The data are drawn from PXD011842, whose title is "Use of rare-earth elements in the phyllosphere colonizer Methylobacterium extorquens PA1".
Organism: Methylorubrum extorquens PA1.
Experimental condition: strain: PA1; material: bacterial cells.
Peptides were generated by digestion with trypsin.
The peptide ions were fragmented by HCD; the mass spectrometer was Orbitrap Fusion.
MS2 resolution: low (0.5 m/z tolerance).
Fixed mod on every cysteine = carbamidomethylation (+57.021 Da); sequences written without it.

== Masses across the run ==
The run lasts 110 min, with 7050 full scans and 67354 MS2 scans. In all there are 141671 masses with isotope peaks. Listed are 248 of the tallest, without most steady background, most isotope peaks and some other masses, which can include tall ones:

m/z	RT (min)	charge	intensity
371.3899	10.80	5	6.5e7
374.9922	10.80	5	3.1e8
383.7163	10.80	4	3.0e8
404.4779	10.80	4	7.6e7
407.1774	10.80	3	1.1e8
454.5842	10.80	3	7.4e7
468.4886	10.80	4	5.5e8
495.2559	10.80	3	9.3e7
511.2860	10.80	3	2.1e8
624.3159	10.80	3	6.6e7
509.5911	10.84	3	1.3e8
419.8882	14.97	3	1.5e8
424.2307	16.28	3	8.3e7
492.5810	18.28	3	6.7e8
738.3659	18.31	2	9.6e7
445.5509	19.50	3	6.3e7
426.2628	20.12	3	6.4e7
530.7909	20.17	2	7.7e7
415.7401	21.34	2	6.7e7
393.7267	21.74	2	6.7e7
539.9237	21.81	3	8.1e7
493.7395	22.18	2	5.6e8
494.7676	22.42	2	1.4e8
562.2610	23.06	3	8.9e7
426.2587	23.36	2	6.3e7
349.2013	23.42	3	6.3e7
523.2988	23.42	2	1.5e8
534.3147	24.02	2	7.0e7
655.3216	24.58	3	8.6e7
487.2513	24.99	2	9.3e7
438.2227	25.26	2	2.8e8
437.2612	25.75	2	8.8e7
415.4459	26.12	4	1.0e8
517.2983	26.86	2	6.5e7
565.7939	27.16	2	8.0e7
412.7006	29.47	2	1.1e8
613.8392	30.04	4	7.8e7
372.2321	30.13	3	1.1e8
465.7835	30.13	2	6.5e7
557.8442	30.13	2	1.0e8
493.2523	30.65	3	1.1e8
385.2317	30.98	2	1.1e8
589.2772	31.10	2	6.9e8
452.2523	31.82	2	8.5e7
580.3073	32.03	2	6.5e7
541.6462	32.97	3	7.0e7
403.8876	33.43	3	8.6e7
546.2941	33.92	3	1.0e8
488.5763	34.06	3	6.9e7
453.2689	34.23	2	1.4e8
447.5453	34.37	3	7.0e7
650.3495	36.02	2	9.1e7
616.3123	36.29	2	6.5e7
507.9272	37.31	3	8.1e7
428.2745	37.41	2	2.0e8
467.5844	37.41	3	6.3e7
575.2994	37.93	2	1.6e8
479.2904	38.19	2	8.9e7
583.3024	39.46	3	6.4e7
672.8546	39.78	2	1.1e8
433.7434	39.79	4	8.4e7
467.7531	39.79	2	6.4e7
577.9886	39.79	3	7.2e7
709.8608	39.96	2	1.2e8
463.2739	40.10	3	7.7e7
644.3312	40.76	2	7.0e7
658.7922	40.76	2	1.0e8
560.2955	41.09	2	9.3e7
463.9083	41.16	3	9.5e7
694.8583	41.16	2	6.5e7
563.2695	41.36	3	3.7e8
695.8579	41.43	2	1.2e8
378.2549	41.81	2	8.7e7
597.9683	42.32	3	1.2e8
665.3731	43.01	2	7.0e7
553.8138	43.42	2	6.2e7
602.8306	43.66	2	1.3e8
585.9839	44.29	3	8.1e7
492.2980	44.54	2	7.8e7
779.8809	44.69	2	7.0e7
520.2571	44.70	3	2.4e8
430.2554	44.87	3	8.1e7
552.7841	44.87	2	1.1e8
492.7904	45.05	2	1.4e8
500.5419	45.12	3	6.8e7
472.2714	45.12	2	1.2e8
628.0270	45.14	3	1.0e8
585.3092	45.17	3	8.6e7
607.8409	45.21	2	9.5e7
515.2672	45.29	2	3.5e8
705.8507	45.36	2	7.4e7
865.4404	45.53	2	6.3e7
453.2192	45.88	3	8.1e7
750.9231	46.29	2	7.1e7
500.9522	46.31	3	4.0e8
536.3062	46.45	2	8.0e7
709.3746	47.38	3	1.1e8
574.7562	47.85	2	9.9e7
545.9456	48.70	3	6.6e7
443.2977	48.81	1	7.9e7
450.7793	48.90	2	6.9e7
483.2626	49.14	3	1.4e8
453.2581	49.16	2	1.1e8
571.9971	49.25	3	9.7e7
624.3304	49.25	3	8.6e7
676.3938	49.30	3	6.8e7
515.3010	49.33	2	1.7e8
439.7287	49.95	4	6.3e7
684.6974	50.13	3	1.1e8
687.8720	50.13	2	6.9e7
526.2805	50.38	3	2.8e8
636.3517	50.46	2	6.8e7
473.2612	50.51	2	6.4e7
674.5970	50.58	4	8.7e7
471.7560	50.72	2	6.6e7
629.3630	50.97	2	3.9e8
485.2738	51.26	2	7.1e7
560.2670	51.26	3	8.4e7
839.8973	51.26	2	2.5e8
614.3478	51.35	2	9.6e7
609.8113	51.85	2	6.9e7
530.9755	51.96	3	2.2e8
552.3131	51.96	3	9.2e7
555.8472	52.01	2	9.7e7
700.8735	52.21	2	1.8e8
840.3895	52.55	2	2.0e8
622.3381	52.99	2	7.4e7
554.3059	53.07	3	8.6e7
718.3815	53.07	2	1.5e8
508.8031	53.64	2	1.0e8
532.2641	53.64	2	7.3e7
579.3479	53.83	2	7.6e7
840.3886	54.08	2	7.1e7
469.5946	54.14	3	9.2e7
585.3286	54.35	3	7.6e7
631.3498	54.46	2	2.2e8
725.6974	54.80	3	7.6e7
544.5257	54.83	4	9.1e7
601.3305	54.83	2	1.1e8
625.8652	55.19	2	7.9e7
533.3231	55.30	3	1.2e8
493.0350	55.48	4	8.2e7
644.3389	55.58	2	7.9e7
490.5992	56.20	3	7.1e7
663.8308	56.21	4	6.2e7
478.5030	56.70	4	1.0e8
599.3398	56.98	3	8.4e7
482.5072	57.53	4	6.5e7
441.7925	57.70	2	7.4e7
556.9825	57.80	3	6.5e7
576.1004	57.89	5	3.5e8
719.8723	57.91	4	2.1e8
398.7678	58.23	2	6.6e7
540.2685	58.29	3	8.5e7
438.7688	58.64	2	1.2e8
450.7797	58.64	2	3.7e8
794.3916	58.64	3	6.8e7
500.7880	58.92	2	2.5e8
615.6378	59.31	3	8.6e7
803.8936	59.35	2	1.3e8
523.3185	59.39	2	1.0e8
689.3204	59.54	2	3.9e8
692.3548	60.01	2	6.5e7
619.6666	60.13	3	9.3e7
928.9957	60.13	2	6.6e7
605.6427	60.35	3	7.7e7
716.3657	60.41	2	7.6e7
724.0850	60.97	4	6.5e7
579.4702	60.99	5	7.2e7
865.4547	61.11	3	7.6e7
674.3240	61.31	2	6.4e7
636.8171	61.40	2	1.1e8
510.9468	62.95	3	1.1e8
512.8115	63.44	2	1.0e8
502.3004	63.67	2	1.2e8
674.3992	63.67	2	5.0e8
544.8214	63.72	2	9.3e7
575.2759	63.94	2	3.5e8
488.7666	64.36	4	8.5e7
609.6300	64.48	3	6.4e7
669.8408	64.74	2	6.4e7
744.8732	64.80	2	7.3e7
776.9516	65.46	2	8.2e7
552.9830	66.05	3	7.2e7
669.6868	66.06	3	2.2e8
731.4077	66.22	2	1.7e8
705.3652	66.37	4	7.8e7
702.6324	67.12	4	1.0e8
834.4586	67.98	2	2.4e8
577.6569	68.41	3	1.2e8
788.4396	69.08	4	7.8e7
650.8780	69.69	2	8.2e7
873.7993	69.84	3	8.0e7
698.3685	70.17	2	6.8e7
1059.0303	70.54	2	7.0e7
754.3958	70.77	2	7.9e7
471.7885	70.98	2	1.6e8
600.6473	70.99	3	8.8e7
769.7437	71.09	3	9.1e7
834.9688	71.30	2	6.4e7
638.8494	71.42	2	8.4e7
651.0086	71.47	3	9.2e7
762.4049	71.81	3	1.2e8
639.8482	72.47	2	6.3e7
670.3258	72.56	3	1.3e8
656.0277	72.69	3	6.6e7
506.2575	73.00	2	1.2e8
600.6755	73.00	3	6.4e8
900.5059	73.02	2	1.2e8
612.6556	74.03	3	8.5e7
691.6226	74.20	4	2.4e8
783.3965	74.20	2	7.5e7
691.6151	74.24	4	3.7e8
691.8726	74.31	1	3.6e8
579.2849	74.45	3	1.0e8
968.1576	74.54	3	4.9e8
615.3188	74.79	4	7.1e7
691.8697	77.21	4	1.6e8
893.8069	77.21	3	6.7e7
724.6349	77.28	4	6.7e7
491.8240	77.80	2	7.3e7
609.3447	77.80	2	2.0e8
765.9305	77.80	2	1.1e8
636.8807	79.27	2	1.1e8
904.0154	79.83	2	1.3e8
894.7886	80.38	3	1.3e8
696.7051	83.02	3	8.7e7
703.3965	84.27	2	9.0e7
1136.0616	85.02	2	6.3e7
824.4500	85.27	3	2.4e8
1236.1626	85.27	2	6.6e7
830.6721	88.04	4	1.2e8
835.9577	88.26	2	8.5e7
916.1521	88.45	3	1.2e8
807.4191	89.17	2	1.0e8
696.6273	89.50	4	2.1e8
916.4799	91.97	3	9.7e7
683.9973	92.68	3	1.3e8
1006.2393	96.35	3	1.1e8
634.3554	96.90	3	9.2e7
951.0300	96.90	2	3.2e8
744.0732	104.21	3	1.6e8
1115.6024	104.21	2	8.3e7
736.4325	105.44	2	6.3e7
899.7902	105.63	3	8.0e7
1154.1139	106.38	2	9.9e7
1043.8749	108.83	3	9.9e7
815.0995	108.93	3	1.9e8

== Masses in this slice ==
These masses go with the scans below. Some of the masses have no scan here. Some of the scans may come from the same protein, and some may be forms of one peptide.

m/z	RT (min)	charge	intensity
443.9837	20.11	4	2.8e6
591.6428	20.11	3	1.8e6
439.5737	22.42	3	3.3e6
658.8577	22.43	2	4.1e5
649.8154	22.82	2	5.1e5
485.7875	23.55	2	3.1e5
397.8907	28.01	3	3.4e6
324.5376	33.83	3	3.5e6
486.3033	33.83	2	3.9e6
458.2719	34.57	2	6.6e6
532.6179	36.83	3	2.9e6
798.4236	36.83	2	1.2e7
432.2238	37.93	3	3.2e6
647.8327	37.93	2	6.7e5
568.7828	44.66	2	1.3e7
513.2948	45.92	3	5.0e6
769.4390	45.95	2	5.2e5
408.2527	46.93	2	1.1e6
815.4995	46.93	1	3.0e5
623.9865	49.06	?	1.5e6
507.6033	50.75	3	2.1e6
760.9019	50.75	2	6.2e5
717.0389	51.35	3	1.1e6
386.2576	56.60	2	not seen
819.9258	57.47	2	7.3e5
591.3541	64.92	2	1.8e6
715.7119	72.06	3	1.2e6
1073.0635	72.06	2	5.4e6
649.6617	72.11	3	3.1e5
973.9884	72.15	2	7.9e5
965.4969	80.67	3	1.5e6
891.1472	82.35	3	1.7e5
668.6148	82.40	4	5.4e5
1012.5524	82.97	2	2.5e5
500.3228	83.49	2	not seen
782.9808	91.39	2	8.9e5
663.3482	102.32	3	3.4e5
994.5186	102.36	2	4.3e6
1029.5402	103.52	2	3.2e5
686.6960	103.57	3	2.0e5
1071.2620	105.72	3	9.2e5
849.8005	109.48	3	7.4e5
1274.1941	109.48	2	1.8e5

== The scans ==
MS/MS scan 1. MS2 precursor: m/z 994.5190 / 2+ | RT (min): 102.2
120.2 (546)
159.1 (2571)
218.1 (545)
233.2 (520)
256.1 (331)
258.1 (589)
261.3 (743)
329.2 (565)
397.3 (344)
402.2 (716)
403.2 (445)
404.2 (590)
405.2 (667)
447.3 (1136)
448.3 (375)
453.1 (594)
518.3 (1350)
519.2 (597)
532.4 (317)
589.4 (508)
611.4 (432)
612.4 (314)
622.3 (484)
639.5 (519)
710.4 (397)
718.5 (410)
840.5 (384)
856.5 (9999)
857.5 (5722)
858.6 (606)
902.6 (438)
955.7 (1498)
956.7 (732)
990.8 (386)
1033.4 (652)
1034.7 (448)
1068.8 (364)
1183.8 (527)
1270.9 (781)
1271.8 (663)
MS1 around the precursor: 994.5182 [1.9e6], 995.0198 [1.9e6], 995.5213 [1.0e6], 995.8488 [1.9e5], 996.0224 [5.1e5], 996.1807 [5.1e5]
Assignment: LFWAAESDLVPGANLWAK (prob. 99%)
Peak annotations:
856.5	y8
857.5	y8+i
159.1	imm(W)
955.7	y9
518.3	b4
447.3	b3
1270.9	y12
261.3	b2
956.7	y9+i
1271.8	y12+i
1033.4	b9
519.2	b4+i
404.2	y3
120.2	imm(F)
218.1	y2
1183.8	y11
233.2	a2
589.4	b5
902.6	b8-H2O
718.5	b6
448.3	b3+i
1068.8	y10

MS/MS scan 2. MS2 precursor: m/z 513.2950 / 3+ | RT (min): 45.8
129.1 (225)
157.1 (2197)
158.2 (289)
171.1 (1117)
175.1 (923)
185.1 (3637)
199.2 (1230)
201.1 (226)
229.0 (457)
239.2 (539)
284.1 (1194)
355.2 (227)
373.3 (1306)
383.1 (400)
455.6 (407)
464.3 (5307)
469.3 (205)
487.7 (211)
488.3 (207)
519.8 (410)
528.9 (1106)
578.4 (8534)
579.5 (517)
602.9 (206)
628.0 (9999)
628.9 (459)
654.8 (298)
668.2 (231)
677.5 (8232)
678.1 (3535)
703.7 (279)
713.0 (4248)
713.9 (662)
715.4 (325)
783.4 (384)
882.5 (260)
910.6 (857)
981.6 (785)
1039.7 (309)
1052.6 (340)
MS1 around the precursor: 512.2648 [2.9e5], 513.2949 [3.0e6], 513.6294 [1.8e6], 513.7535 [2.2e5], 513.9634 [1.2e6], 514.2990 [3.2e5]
Assignment: LAVVVEPGREDVVR (prob. 99%)
Peak annotations:
628.0	y11²⁺
578.4	y10²⁺
677.5	y12²⁺
464.3	y8²⁺
713.0	y13²⁺
185.1	b2
157.1	a2
373.3	y3
284.1	b3
528.9	y9²⁺
175.1	y1
519.8	y9-H2O²⁺
488.3	y4

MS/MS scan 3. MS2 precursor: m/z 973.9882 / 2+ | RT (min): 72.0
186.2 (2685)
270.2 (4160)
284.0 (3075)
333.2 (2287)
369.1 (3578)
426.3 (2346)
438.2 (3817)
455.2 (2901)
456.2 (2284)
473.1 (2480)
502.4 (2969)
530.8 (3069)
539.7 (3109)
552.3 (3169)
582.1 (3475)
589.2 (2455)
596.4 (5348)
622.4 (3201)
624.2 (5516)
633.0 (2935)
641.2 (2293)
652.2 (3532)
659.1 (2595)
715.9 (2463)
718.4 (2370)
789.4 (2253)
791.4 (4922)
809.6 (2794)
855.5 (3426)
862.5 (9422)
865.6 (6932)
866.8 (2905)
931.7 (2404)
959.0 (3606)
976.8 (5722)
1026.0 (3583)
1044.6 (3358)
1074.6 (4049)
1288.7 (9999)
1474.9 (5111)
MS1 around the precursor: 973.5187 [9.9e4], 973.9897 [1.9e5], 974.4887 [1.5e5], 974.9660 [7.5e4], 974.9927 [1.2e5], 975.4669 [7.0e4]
Assignment: ASEGQSVTLVLADEVDASR (prob. 90%)
Peak annotations:
1288.7	y12
862.5	y8
1474.9	y14
791.4	y7
270.2	b3-H2O
1074.6	y10
855.5	b9-H2O
455.2	b5-H2O
473.1	b5
333.2	y3

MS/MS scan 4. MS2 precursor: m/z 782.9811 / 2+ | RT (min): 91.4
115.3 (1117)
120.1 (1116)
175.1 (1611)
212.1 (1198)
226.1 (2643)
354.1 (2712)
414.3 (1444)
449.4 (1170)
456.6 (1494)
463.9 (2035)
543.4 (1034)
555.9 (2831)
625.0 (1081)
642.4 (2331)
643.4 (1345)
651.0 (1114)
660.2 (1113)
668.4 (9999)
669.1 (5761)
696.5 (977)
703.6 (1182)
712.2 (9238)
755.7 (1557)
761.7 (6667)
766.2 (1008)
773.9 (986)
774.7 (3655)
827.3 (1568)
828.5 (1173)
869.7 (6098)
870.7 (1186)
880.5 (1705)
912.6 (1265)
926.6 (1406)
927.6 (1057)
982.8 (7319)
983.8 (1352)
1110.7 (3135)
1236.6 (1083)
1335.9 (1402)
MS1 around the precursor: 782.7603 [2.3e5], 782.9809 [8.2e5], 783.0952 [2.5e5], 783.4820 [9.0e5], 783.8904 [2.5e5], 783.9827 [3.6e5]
Assignment: no confident match

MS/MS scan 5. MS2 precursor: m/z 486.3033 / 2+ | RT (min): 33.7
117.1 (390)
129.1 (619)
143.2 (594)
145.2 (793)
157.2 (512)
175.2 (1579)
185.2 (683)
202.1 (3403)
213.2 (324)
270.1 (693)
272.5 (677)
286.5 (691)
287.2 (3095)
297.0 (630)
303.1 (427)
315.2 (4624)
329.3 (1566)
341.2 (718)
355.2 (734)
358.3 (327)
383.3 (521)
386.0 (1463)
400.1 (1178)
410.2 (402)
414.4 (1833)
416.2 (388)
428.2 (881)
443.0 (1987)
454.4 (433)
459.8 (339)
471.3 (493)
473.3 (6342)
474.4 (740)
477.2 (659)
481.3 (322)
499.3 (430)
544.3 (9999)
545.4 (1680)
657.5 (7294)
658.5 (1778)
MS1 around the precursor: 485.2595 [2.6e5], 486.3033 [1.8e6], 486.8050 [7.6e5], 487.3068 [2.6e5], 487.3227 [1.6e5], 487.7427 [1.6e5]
Assignment: SGGLLAGLKR (prob. 99%)
Peak annotations:
544.3	y5
657.5	y6
473.3	y4
315.2	b4
202.1	b3
287.2	a4
443.0	y9²⁺
414.4	y8²⁺
658.5	y6+i
545.4	y5+i
175.2	y1
329.3	y6²⁺
386.0	y7²⁺
428.2	b5
145.2	b2
474.4	y4+i
157.2	y1-H2O
471.3	a6
499.3	b6
303.1	y2
410.2	b5-H2O
117.1	a2
481.3	b6-H2O

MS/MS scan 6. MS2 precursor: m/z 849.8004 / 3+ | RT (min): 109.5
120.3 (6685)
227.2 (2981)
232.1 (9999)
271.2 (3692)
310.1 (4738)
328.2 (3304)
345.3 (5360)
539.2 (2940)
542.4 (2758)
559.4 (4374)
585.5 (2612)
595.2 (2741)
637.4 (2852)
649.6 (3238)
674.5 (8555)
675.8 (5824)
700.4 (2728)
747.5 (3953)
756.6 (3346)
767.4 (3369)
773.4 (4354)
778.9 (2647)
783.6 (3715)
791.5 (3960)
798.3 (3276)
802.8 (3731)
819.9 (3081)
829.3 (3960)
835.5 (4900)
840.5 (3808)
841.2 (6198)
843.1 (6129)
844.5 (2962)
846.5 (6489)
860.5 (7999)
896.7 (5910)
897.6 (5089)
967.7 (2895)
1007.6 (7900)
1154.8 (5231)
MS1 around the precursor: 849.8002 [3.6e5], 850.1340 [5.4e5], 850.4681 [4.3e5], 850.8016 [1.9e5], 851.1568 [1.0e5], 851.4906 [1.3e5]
Assignment: AAQLGGATLIAPETVFFSVDTILGR (prob. 99%)
Peak annotations:
232.1	y2
674.5	y6
860.5	y8
1007.6	y9
120.3	imm(F)
896.7	b10
345.3	y3
1154.8	y10
835.5	b17-H2O²⁺
559.4	y5
773.4	y7
783.6	b9
271.2	b3
844.5	b17²⁺
967.7	b11
542.4	y5-NH3

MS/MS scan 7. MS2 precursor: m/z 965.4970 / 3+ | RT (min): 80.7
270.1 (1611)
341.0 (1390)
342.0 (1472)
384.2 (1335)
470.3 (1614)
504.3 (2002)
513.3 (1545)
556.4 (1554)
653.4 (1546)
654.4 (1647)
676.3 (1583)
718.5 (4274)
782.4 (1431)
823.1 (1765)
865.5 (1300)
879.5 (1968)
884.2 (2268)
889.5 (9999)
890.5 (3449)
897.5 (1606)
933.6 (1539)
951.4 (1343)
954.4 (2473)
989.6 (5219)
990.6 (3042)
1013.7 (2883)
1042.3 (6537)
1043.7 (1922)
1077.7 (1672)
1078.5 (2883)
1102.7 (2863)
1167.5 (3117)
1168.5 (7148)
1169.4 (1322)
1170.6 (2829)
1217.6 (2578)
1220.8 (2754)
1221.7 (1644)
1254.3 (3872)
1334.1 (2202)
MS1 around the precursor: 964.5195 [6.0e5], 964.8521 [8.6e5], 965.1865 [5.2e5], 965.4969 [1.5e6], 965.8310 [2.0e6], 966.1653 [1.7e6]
Assignment: IDPETGQAGPADKLAVNDIGDVTLTLDR (prob. 90%)
Peak annotations:
889.5	y26³⁺
1042.3	y20²⁺
989.6	y9
718.5	y6
990.6	y9+i
1013.7	y19²⁺
1102.7	y10
1220.8	y24²⁺
1217.6	y11
1334.1	y26²⁺
504.3	y4
1077.7	y21²⁺
676.3	y19³⁺
556.4	b5
782.4	b16²⁺

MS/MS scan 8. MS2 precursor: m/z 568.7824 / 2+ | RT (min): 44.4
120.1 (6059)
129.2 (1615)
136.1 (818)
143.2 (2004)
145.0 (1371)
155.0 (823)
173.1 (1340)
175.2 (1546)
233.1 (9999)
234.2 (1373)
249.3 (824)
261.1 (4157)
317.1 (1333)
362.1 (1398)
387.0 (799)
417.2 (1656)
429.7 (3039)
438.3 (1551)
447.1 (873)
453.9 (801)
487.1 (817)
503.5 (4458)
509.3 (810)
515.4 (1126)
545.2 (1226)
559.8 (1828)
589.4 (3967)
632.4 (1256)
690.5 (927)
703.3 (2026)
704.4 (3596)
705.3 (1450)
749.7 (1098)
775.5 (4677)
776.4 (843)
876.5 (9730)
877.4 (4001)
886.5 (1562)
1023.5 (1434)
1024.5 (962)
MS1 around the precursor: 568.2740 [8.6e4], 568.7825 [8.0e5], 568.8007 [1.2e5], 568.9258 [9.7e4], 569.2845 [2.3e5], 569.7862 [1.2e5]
Assignment: IFTADGDLER (prob. 99%)
Peak annotations:
233.1	a2
876.5	y8
120.1	imm(F)
775.5	y7
503.5	y9-H2O²⁺
261.1	b2
877.4	y8+i
589.4	y5
704.4	y6
559.8	prec-H2O²⁺
417.2	y3
175.2	y1
705.3	y6+i
1023.5	y9
362.1	b3
1024.5	y9+i
776.4	y7+i

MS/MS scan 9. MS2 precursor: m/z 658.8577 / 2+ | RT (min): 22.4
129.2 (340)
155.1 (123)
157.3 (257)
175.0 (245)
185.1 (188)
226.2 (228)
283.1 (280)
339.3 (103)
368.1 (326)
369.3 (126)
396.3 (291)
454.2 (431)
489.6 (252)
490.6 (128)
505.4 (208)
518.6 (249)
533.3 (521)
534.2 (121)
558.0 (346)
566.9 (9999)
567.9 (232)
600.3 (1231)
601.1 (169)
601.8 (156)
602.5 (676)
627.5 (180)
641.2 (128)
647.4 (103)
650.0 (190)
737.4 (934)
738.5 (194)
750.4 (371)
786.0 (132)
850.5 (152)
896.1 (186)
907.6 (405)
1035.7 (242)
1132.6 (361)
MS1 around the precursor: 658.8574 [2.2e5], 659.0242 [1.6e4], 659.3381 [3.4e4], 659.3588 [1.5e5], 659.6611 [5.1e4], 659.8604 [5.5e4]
Assignment: LAPGAGIHPQAER (prob. 99%)
Peak annotations:
566.9	y11²⁺
600.3	y5
737.4	y6
602.5	y12²⁺
454.2	y8²⁺
907.6	y8
1132.6	y11
489.6	y9²⁺
175.0	y1
738.5	y6+i
185.1	b2
601.1	y5+i

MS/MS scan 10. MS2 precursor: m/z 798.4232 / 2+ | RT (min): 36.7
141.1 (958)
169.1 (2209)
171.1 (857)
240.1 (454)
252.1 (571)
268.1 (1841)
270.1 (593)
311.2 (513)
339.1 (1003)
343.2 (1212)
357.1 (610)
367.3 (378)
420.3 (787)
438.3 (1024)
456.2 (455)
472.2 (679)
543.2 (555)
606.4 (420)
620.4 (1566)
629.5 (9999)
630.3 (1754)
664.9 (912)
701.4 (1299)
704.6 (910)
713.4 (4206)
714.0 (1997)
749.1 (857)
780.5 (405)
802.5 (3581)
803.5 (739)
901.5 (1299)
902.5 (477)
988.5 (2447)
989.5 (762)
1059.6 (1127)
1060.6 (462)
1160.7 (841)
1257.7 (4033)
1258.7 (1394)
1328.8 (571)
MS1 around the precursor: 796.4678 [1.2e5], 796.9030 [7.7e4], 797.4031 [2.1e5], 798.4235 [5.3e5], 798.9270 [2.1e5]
Assignment: VAPAPTASVTASAEPAR (prob. 99%)
Peak annotations:
629.5	y13²⁺
713.4	y15²⁺
1257.7	y13
802.5	y8
988.5	y10
268.1	b3
630.3	y6
620.4	y13-H2O²⁺
1258.7	y13+i
701.4	y7
901.5	y9
343.2	y3
1059.6	y11
339.1	b4
664.9	y14²⁺
704.6	y15-H2O²⁺
749.1	y16²⁺
171.1	b2
1160.7	y12
989.5	y10+i
803.5	y8+i
472.2	y4
1328.8	y14
543.2	y5
311.2	a4
902.5	y9+i
1060.6	y11+i
240.1	a3

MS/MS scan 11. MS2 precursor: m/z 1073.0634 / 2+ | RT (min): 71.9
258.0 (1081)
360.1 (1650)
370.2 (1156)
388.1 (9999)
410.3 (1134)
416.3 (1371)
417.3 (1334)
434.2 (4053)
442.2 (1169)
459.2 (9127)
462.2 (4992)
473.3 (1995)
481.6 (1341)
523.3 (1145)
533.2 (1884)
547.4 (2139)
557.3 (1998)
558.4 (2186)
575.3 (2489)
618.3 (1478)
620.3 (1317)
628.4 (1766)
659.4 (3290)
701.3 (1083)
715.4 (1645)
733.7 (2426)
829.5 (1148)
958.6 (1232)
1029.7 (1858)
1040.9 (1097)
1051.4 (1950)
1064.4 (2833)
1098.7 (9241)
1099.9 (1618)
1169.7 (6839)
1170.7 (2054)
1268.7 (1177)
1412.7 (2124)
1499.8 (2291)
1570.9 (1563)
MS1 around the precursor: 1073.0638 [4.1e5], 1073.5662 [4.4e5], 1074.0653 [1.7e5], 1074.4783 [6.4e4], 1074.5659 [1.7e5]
Assignment: GFSGLIASGSVAPGDAVTVAPSGK (prob. 99%)
Peak annotations:
388.1	y4
1098.7	y12
459.2	y5
1169.7	y13
462.2	b5
434.2	a5
659.4	y7
1064.4	prec-H2O²⁺
575.3	b6
1499.8	y17
558.4	y6
547.4	a6
1412.7	y16
1170.7	y13+i
557.3	b6-H2O
1029.7	b12-H2O
628.4	b7-H2O
715.4	b8-H2O
1099.9	y12+i
1570.9	y18
958.6	b11-H2O
1268.7	y14
442.2	y5-NH3
370.2	y4-H2O
829.5	y9

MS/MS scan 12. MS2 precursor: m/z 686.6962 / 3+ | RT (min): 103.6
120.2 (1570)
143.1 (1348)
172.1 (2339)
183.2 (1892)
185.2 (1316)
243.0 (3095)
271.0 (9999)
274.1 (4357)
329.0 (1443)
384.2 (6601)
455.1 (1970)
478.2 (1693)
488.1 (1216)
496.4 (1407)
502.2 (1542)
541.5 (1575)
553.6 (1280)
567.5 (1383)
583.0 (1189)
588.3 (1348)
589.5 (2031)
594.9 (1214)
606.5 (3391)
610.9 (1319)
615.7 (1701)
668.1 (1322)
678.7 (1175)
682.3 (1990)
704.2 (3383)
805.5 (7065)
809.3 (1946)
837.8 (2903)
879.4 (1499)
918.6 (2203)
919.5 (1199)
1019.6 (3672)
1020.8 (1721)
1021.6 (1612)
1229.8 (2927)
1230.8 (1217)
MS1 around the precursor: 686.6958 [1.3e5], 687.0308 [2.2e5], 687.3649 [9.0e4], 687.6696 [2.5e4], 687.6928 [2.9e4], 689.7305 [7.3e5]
Assignment: [Carbamyl]-GAVIATSDAPLTLTDSLDVR (prob. 90%)
Peak annotations:
271.0	b3
805.5	y7
384.2	b4
274.1	y2
1019.6	y9
606.5	y11-H2O²⁺
704.2	y6
243.0	a3
1229.8	y11
837.8	y16²⁺
172.1	b2
918.6	y8
589.5	y5
455.1	b5
1020.8	y9+i
615.7	y11²⁺
502.2	y4
1230.8	y11+i
919.5	y8+i

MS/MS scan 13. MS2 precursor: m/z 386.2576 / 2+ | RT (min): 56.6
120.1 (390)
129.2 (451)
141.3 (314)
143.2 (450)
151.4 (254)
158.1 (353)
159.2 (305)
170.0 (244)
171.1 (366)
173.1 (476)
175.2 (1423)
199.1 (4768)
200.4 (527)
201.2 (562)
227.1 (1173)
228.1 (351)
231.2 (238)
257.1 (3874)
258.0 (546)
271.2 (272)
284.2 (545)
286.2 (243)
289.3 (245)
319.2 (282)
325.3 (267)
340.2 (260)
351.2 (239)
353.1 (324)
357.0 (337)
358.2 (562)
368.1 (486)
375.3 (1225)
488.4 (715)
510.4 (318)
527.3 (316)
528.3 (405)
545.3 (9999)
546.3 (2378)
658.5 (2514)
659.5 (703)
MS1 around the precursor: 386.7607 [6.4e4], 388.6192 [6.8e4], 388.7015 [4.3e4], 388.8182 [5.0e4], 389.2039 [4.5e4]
Assignment: ILGISIR (prob. 90%); alternatively LIGLSLR (prob. 5%)
Peak annotations (first sequence):
545.3	y5
199.1	a2
658.5	y6
546.3	y5+i
175.2	y1
375.3	y3
227.1	b2
488.4	y4
659.5	y6+i
358.2	y3-NH3
284.2	b3
528.3	y5-NH3
158.1	y1-NH3
527.3	y5-H2O
271.2	y2-NH3

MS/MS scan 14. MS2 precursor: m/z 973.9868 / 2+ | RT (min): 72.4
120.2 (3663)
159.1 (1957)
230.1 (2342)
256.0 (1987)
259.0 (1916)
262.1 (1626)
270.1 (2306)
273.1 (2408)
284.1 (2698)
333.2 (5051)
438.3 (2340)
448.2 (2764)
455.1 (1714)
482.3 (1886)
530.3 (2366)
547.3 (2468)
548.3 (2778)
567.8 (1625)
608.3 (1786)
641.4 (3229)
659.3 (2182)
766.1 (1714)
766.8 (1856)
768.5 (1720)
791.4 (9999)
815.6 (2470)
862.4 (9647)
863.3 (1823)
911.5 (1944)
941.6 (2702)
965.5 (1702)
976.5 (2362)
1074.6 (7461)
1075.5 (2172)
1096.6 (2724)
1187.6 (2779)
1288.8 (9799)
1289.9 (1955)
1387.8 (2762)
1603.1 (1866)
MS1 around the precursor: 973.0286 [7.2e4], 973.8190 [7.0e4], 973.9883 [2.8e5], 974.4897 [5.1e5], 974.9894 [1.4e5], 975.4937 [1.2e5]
Same precursor as scan 3 and at about the same time. Shared peaks include that scan's y3, y7, y8, y10 and y12.
Assignment: ASEGQSVTLVLADEVDASR (prob. 99%)
Peak annotations:
791.4	y7
1288.8	y12
862.4	y8
1074.6	y10
333.2	y3
641.4	b7-H2O
1187.6	y11
448.2	y4
1387.8	y13
547.3	y5
530.3	y5-NH3
270.1	b3-H2O
659.3	b7
1075.5	y10+i
159.1	b2
1289.9	y12+i
863.3	y8+i
455.1	b5-H2O
262.1	y2

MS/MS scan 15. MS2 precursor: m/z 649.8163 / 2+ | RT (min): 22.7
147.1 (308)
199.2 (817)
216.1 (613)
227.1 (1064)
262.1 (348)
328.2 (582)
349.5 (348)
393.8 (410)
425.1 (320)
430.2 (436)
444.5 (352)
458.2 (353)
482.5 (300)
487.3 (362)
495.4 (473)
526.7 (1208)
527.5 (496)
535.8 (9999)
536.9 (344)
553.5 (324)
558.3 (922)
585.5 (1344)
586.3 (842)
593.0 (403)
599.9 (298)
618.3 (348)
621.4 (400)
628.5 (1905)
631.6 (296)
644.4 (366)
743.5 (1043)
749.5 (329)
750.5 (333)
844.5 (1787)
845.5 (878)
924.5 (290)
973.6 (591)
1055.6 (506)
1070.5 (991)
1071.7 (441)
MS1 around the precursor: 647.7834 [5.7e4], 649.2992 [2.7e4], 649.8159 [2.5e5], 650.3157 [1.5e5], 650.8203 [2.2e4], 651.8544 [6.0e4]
Assignment: IDPETGQAGPADK (prob. 99%)
Peak annotations:
535.8	y11²⁺
844.5	y9
526.7	y11-H2O²⁺
743.5	y8
1070.5	y11
558.3	y6
845.5	y9+i
973.6	y10
1071.7	y11+i
430.2	y4
487.3	y5
262.1	y2
147.1	y1

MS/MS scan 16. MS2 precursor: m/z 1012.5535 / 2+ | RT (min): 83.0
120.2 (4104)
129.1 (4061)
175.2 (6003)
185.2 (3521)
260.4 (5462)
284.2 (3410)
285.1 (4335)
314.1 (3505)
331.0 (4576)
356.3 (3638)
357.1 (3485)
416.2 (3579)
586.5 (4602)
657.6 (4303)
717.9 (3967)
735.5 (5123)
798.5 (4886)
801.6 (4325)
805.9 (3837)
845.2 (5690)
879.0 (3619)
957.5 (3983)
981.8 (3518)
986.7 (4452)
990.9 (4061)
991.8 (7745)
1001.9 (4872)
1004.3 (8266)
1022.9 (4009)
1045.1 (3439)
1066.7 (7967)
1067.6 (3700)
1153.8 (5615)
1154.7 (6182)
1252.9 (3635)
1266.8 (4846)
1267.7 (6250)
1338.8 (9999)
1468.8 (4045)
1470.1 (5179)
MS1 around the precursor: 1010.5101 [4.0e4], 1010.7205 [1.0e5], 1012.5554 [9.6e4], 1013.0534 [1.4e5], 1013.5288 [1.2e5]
Assignment: LSNAGLMALSGAHALSLLER (prob. 90%)
Peak annotations:
1066.7	y10
175.2	y1
1153.8	y11
1266.8	y12
801.6	y7
1468.8	y14
1067.6	y10+i

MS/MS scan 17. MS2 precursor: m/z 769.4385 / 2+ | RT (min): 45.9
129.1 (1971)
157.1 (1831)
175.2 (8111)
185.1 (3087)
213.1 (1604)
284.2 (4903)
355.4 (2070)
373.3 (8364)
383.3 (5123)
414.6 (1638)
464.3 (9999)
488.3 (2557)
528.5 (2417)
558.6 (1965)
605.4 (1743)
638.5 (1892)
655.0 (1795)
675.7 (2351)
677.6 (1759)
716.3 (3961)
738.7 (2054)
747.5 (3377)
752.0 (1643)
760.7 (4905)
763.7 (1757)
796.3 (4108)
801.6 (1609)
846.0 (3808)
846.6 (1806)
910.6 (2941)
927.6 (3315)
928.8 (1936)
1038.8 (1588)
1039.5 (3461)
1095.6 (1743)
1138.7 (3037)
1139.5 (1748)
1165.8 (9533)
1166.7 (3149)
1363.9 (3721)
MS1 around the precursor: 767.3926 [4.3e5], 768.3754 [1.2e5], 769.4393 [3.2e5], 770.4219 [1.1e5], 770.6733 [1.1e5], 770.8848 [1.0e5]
The same neutral mass as scan 2, in a different charge state and at about the same time. Recurring here: that scan's b2, b3, y1, y3, y4, y8²⁺ and y12²⁺.
Assignment: LAVVVEPGREDVVR (prob. 99%)
Peak annotations:
464.3	y8²⁺
1165.8	b11
373.3	y3
175.2	y1
383.3	b4
760.7	prec-H2O²⁺
284.2	b3
1363.9	b13
1039.5	y9-NH3
747.5	b8-H2O
927.6	y8
1166.7	b11+i
185.1	b2
910.6	y8-NH3
488.3	y4
355.4	a4
928.8	y8+i
157.1	a2 or y1-H2O
677.6	y12²⁺

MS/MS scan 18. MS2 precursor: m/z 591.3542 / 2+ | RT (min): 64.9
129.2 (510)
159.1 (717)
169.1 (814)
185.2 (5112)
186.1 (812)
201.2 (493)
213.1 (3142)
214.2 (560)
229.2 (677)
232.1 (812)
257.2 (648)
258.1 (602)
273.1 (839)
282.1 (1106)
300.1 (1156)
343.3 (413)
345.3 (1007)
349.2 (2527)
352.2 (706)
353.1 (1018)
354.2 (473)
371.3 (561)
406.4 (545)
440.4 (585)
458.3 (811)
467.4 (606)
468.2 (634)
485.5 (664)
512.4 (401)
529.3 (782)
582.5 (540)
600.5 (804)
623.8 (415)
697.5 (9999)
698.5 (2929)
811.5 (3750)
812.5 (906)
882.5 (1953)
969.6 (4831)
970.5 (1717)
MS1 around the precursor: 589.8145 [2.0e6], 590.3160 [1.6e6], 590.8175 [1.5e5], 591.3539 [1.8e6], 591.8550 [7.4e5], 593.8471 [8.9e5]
Assignment: VIDRVGGAAPVK (prob. 90%)
Peak annotations:
697.5	b7
185.2	a2
969.6	y10
811.5	a9
213.1	b2
698.5	y8
349.2	b7²⁺
970.5	y10+i
300.1	a3 or y7²⁺
229.2	y2-NH3
129.2	y1-H2O
343.3	y3

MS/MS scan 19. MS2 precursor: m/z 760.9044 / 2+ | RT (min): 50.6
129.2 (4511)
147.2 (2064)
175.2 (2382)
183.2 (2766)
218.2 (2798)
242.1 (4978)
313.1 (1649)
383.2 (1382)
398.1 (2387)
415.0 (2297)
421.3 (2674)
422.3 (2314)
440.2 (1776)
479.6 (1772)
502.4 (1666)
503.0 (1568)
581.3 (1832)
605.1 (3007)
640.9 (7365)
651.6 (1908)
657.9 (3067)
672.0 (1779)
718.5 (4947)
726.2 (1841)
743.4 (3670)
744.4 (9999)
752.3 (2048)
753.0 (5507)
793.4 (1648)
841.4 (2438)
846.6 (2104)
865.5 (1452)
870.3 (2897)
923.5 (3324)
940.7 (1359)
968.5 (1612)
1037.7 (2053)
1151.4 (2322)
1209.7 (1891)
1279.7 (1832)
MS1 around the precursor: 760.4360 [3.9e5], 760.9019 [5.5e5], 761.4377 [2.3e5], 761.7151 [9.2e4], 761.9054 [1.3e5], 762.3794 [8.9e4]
Assignment: AGIAGDIKDVYAEAK (prob. 99%)
Peak annotations:
242.1	b3
129.2	b2 or y1-H2O
923.5	y8
605.1	y11²⁺
218.2	y2
421.3	b9²⁺
841.4	b9
147.2	y1
581.3	y5
1279.7	y12
313.1	b4

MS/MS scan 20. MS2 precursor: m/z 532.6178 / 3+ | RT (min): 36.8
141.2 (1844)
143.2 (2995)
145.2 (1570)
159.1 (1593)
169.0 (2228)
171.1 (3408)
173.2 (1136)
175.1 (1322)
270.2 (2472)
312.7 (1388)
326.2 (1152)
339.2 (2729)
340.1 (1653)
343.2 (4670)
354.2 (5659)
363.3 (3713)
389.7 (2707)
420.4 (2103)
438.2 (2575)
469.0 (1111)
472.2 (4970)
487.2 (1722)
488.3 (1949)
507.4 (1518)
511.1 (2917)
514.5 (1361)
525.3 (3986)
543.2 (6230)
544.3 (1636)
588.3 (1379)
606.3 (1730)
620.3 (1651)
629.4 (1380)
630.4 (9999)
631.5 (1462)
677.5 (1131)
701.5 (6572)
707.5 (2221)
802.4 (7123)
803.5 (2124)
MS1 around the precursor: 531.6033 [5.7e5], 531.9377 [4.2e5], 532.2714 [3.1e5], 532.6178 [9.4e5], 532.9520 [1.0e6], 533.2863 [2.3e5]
Same neutral mass as scan 10, in a different charge state and at about the same time. Shared peaks include scan 10's b4, y3, y4, y5, y6, y7, y8 and y13²⁺.
Assignment: VAPAPTASVTASAEPAR (prob. 99%)
Peak annotations:
630.4	y6
802.4	y8
701.5	y7
543.2	y5
472.2	y4
343.2	y3
525.3	y5-H2O
171.1	b2
339.2	b4
803.5	y8+i
544.3	y5+i
631.5	y6+i
629.4	y13²⁺
175.1	y1
326.2	y3-NH3

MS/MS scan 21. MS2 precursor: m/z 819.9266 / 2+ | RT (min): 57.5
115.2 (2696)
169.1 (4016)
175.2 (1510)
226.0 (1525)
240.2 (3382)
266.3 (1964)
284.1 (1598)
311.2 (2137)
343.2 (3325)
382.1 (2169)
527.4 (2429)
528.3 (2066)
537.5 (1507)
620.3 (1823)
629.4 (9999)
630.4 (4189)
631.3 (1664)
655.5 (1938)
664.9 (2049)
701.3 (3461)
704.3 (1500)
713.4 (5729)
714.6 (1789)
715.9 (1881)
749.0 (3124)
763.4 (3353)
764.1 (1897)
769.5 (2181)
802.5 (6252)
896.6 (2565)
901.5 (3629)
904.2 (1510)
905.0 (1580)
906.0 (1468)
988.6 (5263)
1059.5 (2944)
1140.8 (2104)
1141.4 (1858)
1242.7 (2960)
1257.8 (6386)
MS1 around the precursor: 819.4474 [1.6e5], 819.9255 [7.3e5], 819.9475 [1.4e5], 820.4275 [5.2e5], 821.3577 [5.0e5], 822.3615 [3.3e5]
Relative to scan 10, the neutral mass is about 43.01 Da heavier. Recurring here: scan 10's y9, y10, y11, y13, y13²⁺, y14²⁺, y15²⁺ and y16²⁺. Moved by the same mass: that scan's b3 to 311.2, b4 to 382.1.
Assignment: [Carbamyl]-VAPAPTASVTASAEPAR (prob. 85%)
Peak annotations:
629.4	y13²⁺
1257.8	y13
802.5	y8
713.4	y15²⁺
988.6	y10
901.5	y9
701.3	y7
343.2	y3
749.0	y16²⁺
1059.5	y11
115.2	a1
382.1	b4
311.2	b3
664.9	y14²⁺
620.3	y13-H2O²⁺
175.2	y1

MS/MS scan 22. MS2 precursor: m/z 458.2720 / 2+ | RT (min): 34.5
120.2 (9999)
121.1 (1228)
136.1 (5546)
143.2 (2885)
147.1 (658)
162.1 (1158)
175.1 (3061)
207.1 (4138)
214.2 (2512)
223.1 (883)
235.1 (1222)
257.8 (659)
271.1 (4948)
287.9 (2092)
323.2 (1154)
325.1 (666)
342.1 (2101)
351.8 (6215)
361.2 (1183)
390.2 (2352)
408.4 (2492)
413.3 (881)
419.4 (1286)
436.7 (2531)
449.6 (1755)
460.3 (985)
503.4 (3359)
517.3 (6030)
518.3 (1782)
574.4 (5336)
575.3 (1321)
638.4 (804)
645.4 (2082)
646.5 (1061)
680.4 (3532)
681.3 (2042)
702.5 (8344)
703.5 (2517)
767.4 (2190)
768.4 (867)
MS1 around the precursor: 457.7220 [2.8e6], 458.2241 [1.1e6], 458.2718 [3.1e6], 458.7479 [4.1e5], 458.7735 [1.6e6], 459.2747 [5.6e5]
Assignment: AAKAAREAK (prob. 50%)
Peak annotations:
574.4	y5
271.1	b3
680.4	b7-H2O
503.4	y4
143.2	b2
342.1	b4
287.9	y5²⁺
645.4	y6
681.3	b7-H2O+i
449.6	prec-H2O²⁺
575.3	y5+i
323.2	y6²⁺
646.5	y6+i
413.3	b5
325.1	b4-NH3
147.1	y1

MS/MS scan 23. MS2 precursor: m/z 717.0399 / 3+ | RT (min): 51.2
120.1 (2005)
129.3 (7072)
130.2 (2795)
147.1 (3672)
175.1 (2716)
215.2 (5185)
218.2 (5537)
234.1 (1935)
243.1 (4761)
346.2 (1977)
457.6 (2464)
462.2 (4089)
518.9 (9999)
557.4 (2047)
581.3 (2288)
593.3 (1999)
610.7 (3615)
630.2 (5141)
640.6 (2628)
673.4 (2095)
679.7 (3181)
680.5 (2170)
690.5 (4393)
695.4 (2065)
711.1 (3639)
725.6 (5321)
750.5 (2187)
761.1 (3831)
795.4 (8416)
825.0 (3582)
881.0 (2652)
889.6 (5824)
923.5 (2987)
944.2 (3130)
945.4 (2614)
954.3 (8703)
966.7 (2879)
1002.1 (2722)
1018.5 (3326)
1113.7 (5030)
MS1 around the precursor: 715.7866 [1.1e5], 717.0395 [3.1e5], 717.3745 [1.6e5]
Compared with scan 19, the neutral mass is about 628.30 Da heavier. The peaks in common include scan 19's y1, y2, y5 and y8.
Assignment: LEEEKAGIAGDIKDVYAEAK (prob. 99%)
Peak annotations:
518.9	y9²⁺
954.3	y18²⁺
795.4	y7
889.6	y17²⁺
218.2	y2
725.6	y14²⁺
215.2	a2
1113.7	b11
243.1	b2
761.1	y15²⁺
147.1	y1
711.1	prec-H2O³⁺
825.0	y16²⁺
1018.5	y19²⁺
679.7	y19³⁺
923.5	y8
966.7	b18²⁺
1002.1	b19²⁺
881.0	y17-NH3²⁺ or y17-H2O²⁺
640.6	y12²⁺
581.3	y5
557.4	b11²⁺
593.3	y17³⁺

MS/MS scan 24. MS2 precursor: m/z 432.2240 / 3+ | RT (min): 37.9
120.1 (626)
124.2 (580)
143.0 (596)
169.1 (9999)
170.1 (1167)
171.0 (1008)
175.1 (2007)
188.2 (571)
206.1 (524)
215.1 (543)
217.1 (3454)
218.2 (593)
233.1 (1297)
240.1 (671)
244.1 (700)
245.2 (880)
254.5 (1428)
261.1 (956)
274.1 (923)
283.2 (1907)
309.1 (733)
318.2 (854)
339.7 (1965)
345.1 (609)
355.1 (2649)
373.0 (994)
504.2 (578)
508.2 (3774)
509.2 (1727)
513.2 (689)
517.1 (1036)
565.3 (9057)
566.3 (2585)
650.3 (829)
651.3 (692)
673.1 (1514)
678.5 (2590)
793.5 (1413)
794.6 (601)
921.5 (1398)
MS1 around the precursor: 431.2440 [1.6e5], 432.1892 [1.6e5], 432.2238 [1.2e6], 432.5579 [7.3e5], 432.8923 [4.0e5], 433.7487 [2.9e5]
Assignment: LMEGADIGPHVR (prob. 99%)
Peak annotations:
565.3	y5
508.2	y4
217.1	a2
678.5	y6
566.3	y5+i
175.1	y1
339.7	y6²⁺
283.2	y5²⁺ or y8-H2O³⁺
509.2	y4+i
793.5	y7
921.5	y9
274.1	y2
245.2	b2
309.1	b6²⁺
794.6	y7+i
206.1	y3²⁺

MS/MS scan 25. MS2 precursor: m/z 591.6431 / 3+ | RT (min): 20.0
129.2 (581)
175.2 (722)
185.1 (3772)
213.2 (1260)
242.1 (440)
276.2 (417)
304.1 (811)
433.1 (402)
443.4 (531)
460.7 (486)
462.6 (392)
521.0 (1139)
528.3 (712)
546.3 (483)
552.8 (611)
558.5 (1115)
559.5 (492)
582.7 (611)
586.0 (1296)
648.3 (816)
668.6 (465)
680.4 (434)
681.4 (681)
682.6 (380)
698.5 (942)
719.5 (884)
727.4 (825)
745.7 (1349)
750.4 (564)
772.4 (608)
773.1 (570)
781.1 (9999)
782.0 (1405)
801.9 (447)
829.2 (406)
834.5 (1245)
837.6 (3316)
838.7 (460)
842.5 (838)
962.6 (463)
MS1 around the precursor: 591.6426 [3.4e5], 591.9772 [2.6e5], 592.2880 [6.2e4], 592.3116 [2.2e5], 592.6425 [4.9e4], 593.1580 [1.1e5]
Assignment: VLAIREEKDASQEER (prob. 99%)
Peak annotations:
781.1	y13²⁺
185.1	a2
837.6	y14²⁺
745.7	y12²⁺
586.0	prec-H2O³⁺
213.2	b2
834.5	y7
521.0	y13³⁺
719.5	y6
648.3	y5
304.1	y2
175.2	y1
546.3	y9²⁺
962.6	y8
433.1	y3

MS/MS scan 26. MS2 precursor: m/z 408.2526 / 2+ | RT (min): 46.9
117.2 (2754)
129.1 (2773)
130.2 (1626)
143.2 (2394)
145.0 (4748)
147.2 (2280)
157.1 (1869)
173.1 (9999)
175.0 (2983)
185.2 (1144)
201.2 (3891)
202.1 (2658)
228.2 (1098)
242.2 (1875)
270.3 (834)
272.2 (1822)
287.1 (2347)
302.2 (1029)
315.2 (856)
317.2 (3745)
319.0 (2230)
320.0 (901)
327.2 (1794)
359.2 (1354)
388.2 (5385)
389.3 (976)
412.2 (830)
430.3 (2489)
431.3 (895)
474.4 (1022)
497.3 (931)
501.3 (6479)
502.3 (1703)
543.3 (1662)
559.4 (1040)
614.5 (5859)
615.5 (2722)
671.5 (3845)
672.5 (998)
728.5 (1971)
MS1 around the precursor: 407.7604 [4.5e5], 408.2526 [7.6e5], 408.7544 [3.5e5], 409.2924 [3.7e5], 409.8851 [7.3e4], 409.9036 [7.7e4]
Against scan 5, the neutral mass is about 156.10 Da lighter. Recurring here: that scan's b2, b3 and b4. Shifted by that mass: scan 5's y2 to 147.2 (y1 here), y4 to 317.2 (y3 here), y5 to 388.2 (y4 here), y6 to 501.3 (y5 here).
Assignment: SGGLLAGLK (prob. 99%)
Peak annotations:
501.3	y5
614.5	y6
388.2	y4
145.0	b2
671.5	y7
317.2	y3
129.1	y1-H2O
615.5	y6+i
202.1	b3
147.2	y1
728.5	y8
242.2	y2-H2O
502.3	y5+i
672.5	y7+i
389.3	y4+i
315.2	b4

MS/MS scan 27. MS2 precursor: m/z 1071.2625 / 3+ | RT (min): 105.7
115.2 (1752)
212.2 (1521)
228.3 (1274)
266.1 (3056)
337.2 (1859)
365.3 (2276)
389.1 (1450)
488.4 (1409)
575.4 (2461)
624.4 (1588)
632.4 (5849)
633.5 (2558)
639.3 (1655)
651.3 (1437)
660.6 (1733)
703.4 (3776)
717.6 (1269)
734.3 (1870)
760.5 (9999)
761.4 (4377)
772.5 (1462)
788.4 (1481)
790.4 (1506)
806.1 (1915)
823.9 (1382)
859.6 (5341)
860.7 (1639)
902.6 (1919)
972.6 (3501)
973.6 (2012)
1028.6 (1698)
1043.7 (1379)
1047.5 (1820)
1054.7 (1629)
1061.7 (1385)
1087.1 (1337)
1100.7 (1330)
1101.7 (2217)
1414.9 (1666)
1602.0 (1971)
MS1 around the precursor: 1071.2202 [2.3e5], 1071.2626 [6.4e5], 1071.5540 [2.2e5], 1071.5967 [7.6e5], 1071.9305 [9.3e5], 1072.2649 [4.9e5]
Assignment: TLIGEGAFIGSNSALVAPVSVGAGALVGAGSVITR (prob. 90%)
Peak annotations:
760.5	y8
632.4	y6
859.6	y9
761.4	y8+i
703.4	y7
972.6	y10
633.5	y6+i
575.4	y5
973.6	y10+i
1602.0	b17
902.6	b9
806.1	y18²⁺
1028.6	b11-H2O
1414.9	y16
860.7	y9+i
624.4	b7-H2O
488.4	y4
1043.7	y11
1100.7	y12

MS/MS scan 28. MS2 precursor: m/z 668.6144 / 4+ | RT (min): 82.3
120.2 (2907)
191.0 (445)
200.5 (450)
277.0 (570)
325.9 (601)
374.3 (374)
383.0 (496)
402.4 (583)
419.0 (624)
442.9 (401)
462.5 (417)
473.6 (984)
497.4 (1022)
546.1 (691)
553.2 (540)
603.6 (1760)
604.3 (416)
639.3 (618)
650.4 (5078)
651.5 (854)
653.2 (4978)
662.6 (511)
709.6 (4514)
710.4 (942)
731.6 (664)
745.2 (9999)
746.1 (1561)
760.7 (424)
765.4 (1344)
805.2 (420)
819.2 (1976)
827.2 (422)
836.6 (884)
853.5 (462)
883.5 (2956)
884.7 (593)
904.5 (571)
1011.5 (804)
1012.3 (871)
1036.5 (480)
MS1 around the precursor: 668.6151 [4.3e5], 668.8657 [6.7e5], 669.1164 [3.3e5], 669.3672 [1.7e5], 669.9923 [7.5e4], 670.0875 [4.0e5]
Assignment: LRAPLREGAAVAVLAFEAADPTGYGR (prob. 90%)
Peak annotations:
745.2	b15²⁺
650.4	y6
653.2	b13²⁺
709.6	b14²⁺
883.5	b17²⁺
120.2	imm(F)
819.2	y16²⁺
603.6	b12²⁺
765.4	y7
497.4	b15³⁺
473.6	b14³⁺
836.6	b7 or y8
651.5	y6+i
1011.5	b20²⁺
325.9	y6²⁺
553.2	y5
1036.5	y10

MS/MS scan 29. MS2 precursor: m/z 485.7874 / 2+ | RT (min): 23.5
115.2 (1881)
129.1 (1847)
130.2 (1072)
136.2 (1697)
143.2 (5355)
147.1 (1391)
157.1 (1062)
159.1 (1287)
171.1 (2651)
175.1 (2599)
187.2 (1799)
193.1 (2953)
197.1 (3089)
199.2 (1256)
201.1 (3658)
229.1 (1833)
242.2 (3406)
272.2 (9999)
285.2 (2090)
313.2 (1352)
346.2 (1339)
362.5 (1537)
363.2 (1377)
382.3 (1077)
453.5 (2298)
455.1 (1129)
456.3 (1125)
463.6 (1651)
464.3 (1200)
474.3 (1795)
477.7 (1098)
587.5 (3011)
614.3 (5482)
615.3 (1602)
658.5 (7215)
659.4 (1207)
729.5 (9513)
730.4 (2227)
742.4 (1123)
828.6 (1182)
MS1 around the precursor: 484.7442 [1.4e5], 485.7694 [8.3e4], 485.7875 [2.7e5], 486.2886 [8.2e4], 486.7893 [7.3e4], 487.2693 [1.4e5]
Assignment: AAVAAIQAGAK (prob. 99%)
Peak annotations:
729.5	y8
658.5	y7
143.2	b2
242.2	b3
587.5	y6
730.4	y8+i
285.2	a4
115.2	a2
474.3	y5
147.1	y1
313.2	b4
346.2	y4
659.4	y7+i
828.6	y9

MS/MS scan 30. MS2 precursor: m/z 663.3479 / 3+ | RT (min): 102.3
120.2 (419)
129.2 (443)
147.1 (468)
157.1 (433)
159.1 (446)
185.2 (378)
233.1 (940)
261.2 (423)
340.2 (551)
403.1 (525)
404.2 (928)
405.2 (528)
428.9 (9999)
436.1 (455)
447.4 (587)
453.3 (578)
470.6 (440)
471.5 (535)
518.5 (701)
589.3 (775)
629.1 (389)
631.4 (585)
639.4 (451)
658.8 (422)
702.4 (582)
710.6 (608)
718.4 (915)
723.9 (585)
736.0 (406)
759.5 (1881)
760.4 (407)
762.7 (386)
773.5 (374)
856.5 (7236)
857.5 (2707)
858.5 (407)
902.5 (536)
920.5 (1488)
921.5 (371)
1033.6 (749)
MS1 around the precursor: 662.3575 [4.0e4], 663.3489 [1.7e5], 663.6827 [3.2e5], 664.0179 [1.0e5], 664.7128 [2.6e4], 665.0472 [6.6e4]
The same neutral mass as scan 1, in a different charge state and at about the same time. The peaks in common include that scan's b2, b3, b5, b6, b9, y3 and y8.
Assignment: LFWAAESDLVPGANLWAK (prob. 99%)
Peak annotations:
428.9	y8²⁺
856.5	y8
857.5	y8+i
759.5	y7
920.5	b8
233.1	a2
404.2	y3
718.4	b6
589.3	b5
1033.6	b9
447.4	b3
631.4	y5
702.4	y6
902.5	b8-H2O
147.1	y1
159.1	imm(W)
129.2	y1-H2O
261.2	b2
120.2	imm(F)
760.4	y7+i
736.0	y14²⁺

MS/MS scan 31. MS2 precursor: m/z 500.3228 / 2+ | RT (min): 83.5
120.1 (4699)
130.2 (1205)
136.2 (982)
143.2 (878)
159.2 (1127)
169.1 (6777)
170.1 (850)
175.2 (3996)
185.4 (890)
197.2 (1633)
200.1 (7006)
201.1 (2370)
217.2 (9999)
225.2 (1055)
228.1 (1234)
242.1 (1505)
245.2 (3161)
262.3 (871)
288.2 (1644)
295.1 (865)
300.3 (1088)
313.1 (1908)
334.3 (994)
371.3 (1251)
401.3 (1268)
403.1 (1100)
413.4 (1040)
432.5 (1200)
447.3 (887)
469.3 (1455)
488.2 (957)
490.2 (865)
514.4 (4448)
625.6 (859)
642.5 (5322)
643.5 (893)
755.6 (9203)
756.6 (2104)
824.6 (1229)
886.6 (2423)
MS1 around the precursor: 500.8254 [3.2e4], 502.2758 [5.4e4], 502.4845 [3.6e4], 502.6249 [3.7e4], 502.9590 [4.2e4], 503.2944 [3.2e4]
Assignment: LMLQLLLR (prob. 99%)
Peak annotations:
217.2	a2
755.6	y6
642.5	y5
514.4	y4
175.2	y1
245.2	b2
886.6	y7
756.6	y6+i
288.2	y2
469.3	b4-NH3
401.3	y3
643.5	y5+i

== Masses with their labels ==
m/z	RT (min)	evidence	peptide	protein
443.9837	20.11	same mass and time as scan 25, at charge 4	VLAIREEKDASQEER	glmU
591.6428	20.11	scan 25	VLAIREEKDASQEER	glmU
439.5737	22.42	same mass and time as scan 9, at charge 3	LAPGAGIHPQAER	a variant or close relative of glmU
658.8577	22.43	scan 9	LAPGAGIHPQAER	a variant or close relative of glmU
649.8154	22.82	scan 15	IDPETGQAGPADK	cysN
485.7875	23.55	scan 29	AAVAAIQAGAK	flbD
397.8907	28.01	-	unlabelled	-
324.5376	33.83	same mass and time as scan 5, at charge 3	SGGLLAGLKR	cysN
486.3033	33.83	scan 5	SGGLLAGLKR	cysN
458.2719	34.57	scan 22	AAKAAREAK (uncertain)	glmU, if the peptide is right
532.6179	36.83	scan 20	VAPAPTASVTASAEPAR	cysN
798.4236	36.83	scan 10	VAPAPTASVTASAEPAR	cysN
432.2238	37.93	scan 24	LMEGADIGPHVR	glmU
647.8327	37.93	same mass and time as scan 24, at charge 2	LMEGADIGPHVR	glmU
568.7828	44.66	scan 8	IFTADGDLER	cysN
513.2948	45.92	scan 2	LAVVVEPGREDVVR	glmU
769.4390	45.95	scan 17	LAVVVEPGREDVVR	glmU
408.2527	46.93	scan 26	SGGLLAGLK	cysN
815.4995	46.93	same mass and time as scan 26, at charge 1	SGGLLAGLK	cysN
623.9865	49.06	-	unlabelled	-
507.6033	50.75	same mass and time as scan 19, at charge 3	AGIAGDIKDVYAEAK	UPF0335 protein BK022_24425 (A0A1S1P472)
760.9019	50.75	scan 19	AGIAGDIKDVYAEAK	UPF0335 protein BK022_24425 (A0A1S1P472)
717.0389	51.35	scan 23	LEEEKAGIAGDIKDVYAEAK	UPF0335 protein BK022_24425 (A0A1S1P472)
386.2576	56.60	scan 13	ILGISIR	flbD
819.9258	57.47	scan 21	[Carbamyl]-VAPAPTASVTASAEPAR	cysN
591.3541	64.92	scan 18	VIDRVGGAAPVK	flbD
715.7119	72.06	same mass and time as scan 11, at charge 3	GFSGLIASGSVAPGDAVTVAPSGK	cysN
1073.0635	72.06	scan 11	GFSGLIASGSVAPGDAVTVAPSGK	cysN
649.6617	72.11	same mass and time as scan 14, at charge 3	ASEGQSVTLVLADEVDASR	cysN
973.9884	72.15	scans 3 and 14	ASEGQSVTLVLADEVDASR	cysN
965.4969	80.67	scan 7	IDPETGQAGPADKLAVNDIGDVTLTLDR	cysN
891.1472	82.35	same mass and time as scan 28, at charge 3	LRAPLREGAAVAVLAFEAADPTGYGR	glmU
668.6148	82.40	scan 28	LRAPLREGAAVAVLAFEAADPTGYGR	glmU
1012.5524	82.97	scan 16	LSNAGLMALSGAHALSLLER	glmU
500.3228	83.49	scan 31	LMLQLLLR	L-asparaginase (A0A1S1P1M8)
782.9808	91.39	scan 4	unlabelled	-
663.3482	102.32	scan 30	LFWAAESDLVPGANLWAK	cysN
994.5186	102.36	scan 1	LFWAAESDLVPGANLWAK	cysN
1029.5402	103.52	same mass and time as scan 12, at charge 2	[Carbamyl]-GAVIATSDAPLTLTDSLDVR	cysN
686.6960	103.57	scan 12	[Carbamyl]-GAVIATSDAPLTLTDSLDVR	cysN
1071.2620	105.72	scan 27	TLIGEGAFIGSNSALVAPVSVGAGALVGAGSVITR	glmU
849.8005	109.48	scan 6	AAQLGGATLIAPETVFFSVDTILGR	glmU
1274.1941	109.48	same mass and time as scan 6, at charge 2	AAQLGGATLIAPETVFFSVDTILGR	glmU

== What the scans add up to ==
- Scans 1, 3, 5, 7, 8, 10, 11, 12, 14, 15, 20, 21, 26 and 30: 10 peptides of Sulfate adenylyltransferase subunit 1 (cysN, A9W4X1, Methylorubrum extorquens). These scans cover residues 258-281, 288-354, 371-398 and 439-465 of its 469 residues.
- Scans 2, 6, 9, 16, 17, 24, 25, 27 and 28: 8 peptides of Bifunctional protein GlmU (glmU, B7KP49, Methylorubrum extorquens) or of its close relatives. Scan 22 may belong here too.
- Scans 13, 18 and 29: 3 peptides of Two-component flagellar sigma-54 dependent transcriptional regulator, Fis family (flbD, A0A2N9AKT6, Methylorubrum extorquens). These scans cover residues 83-93, 239-250 and 422-428 of its 457 residues.
- Scans 19 and 23: 2 peptides of UPF0335 protein BK022_24425 (BK022_24425, A0A1S1P472, Methylorubrum extorquens). These scans cover residues 29-48 of its 88 residues.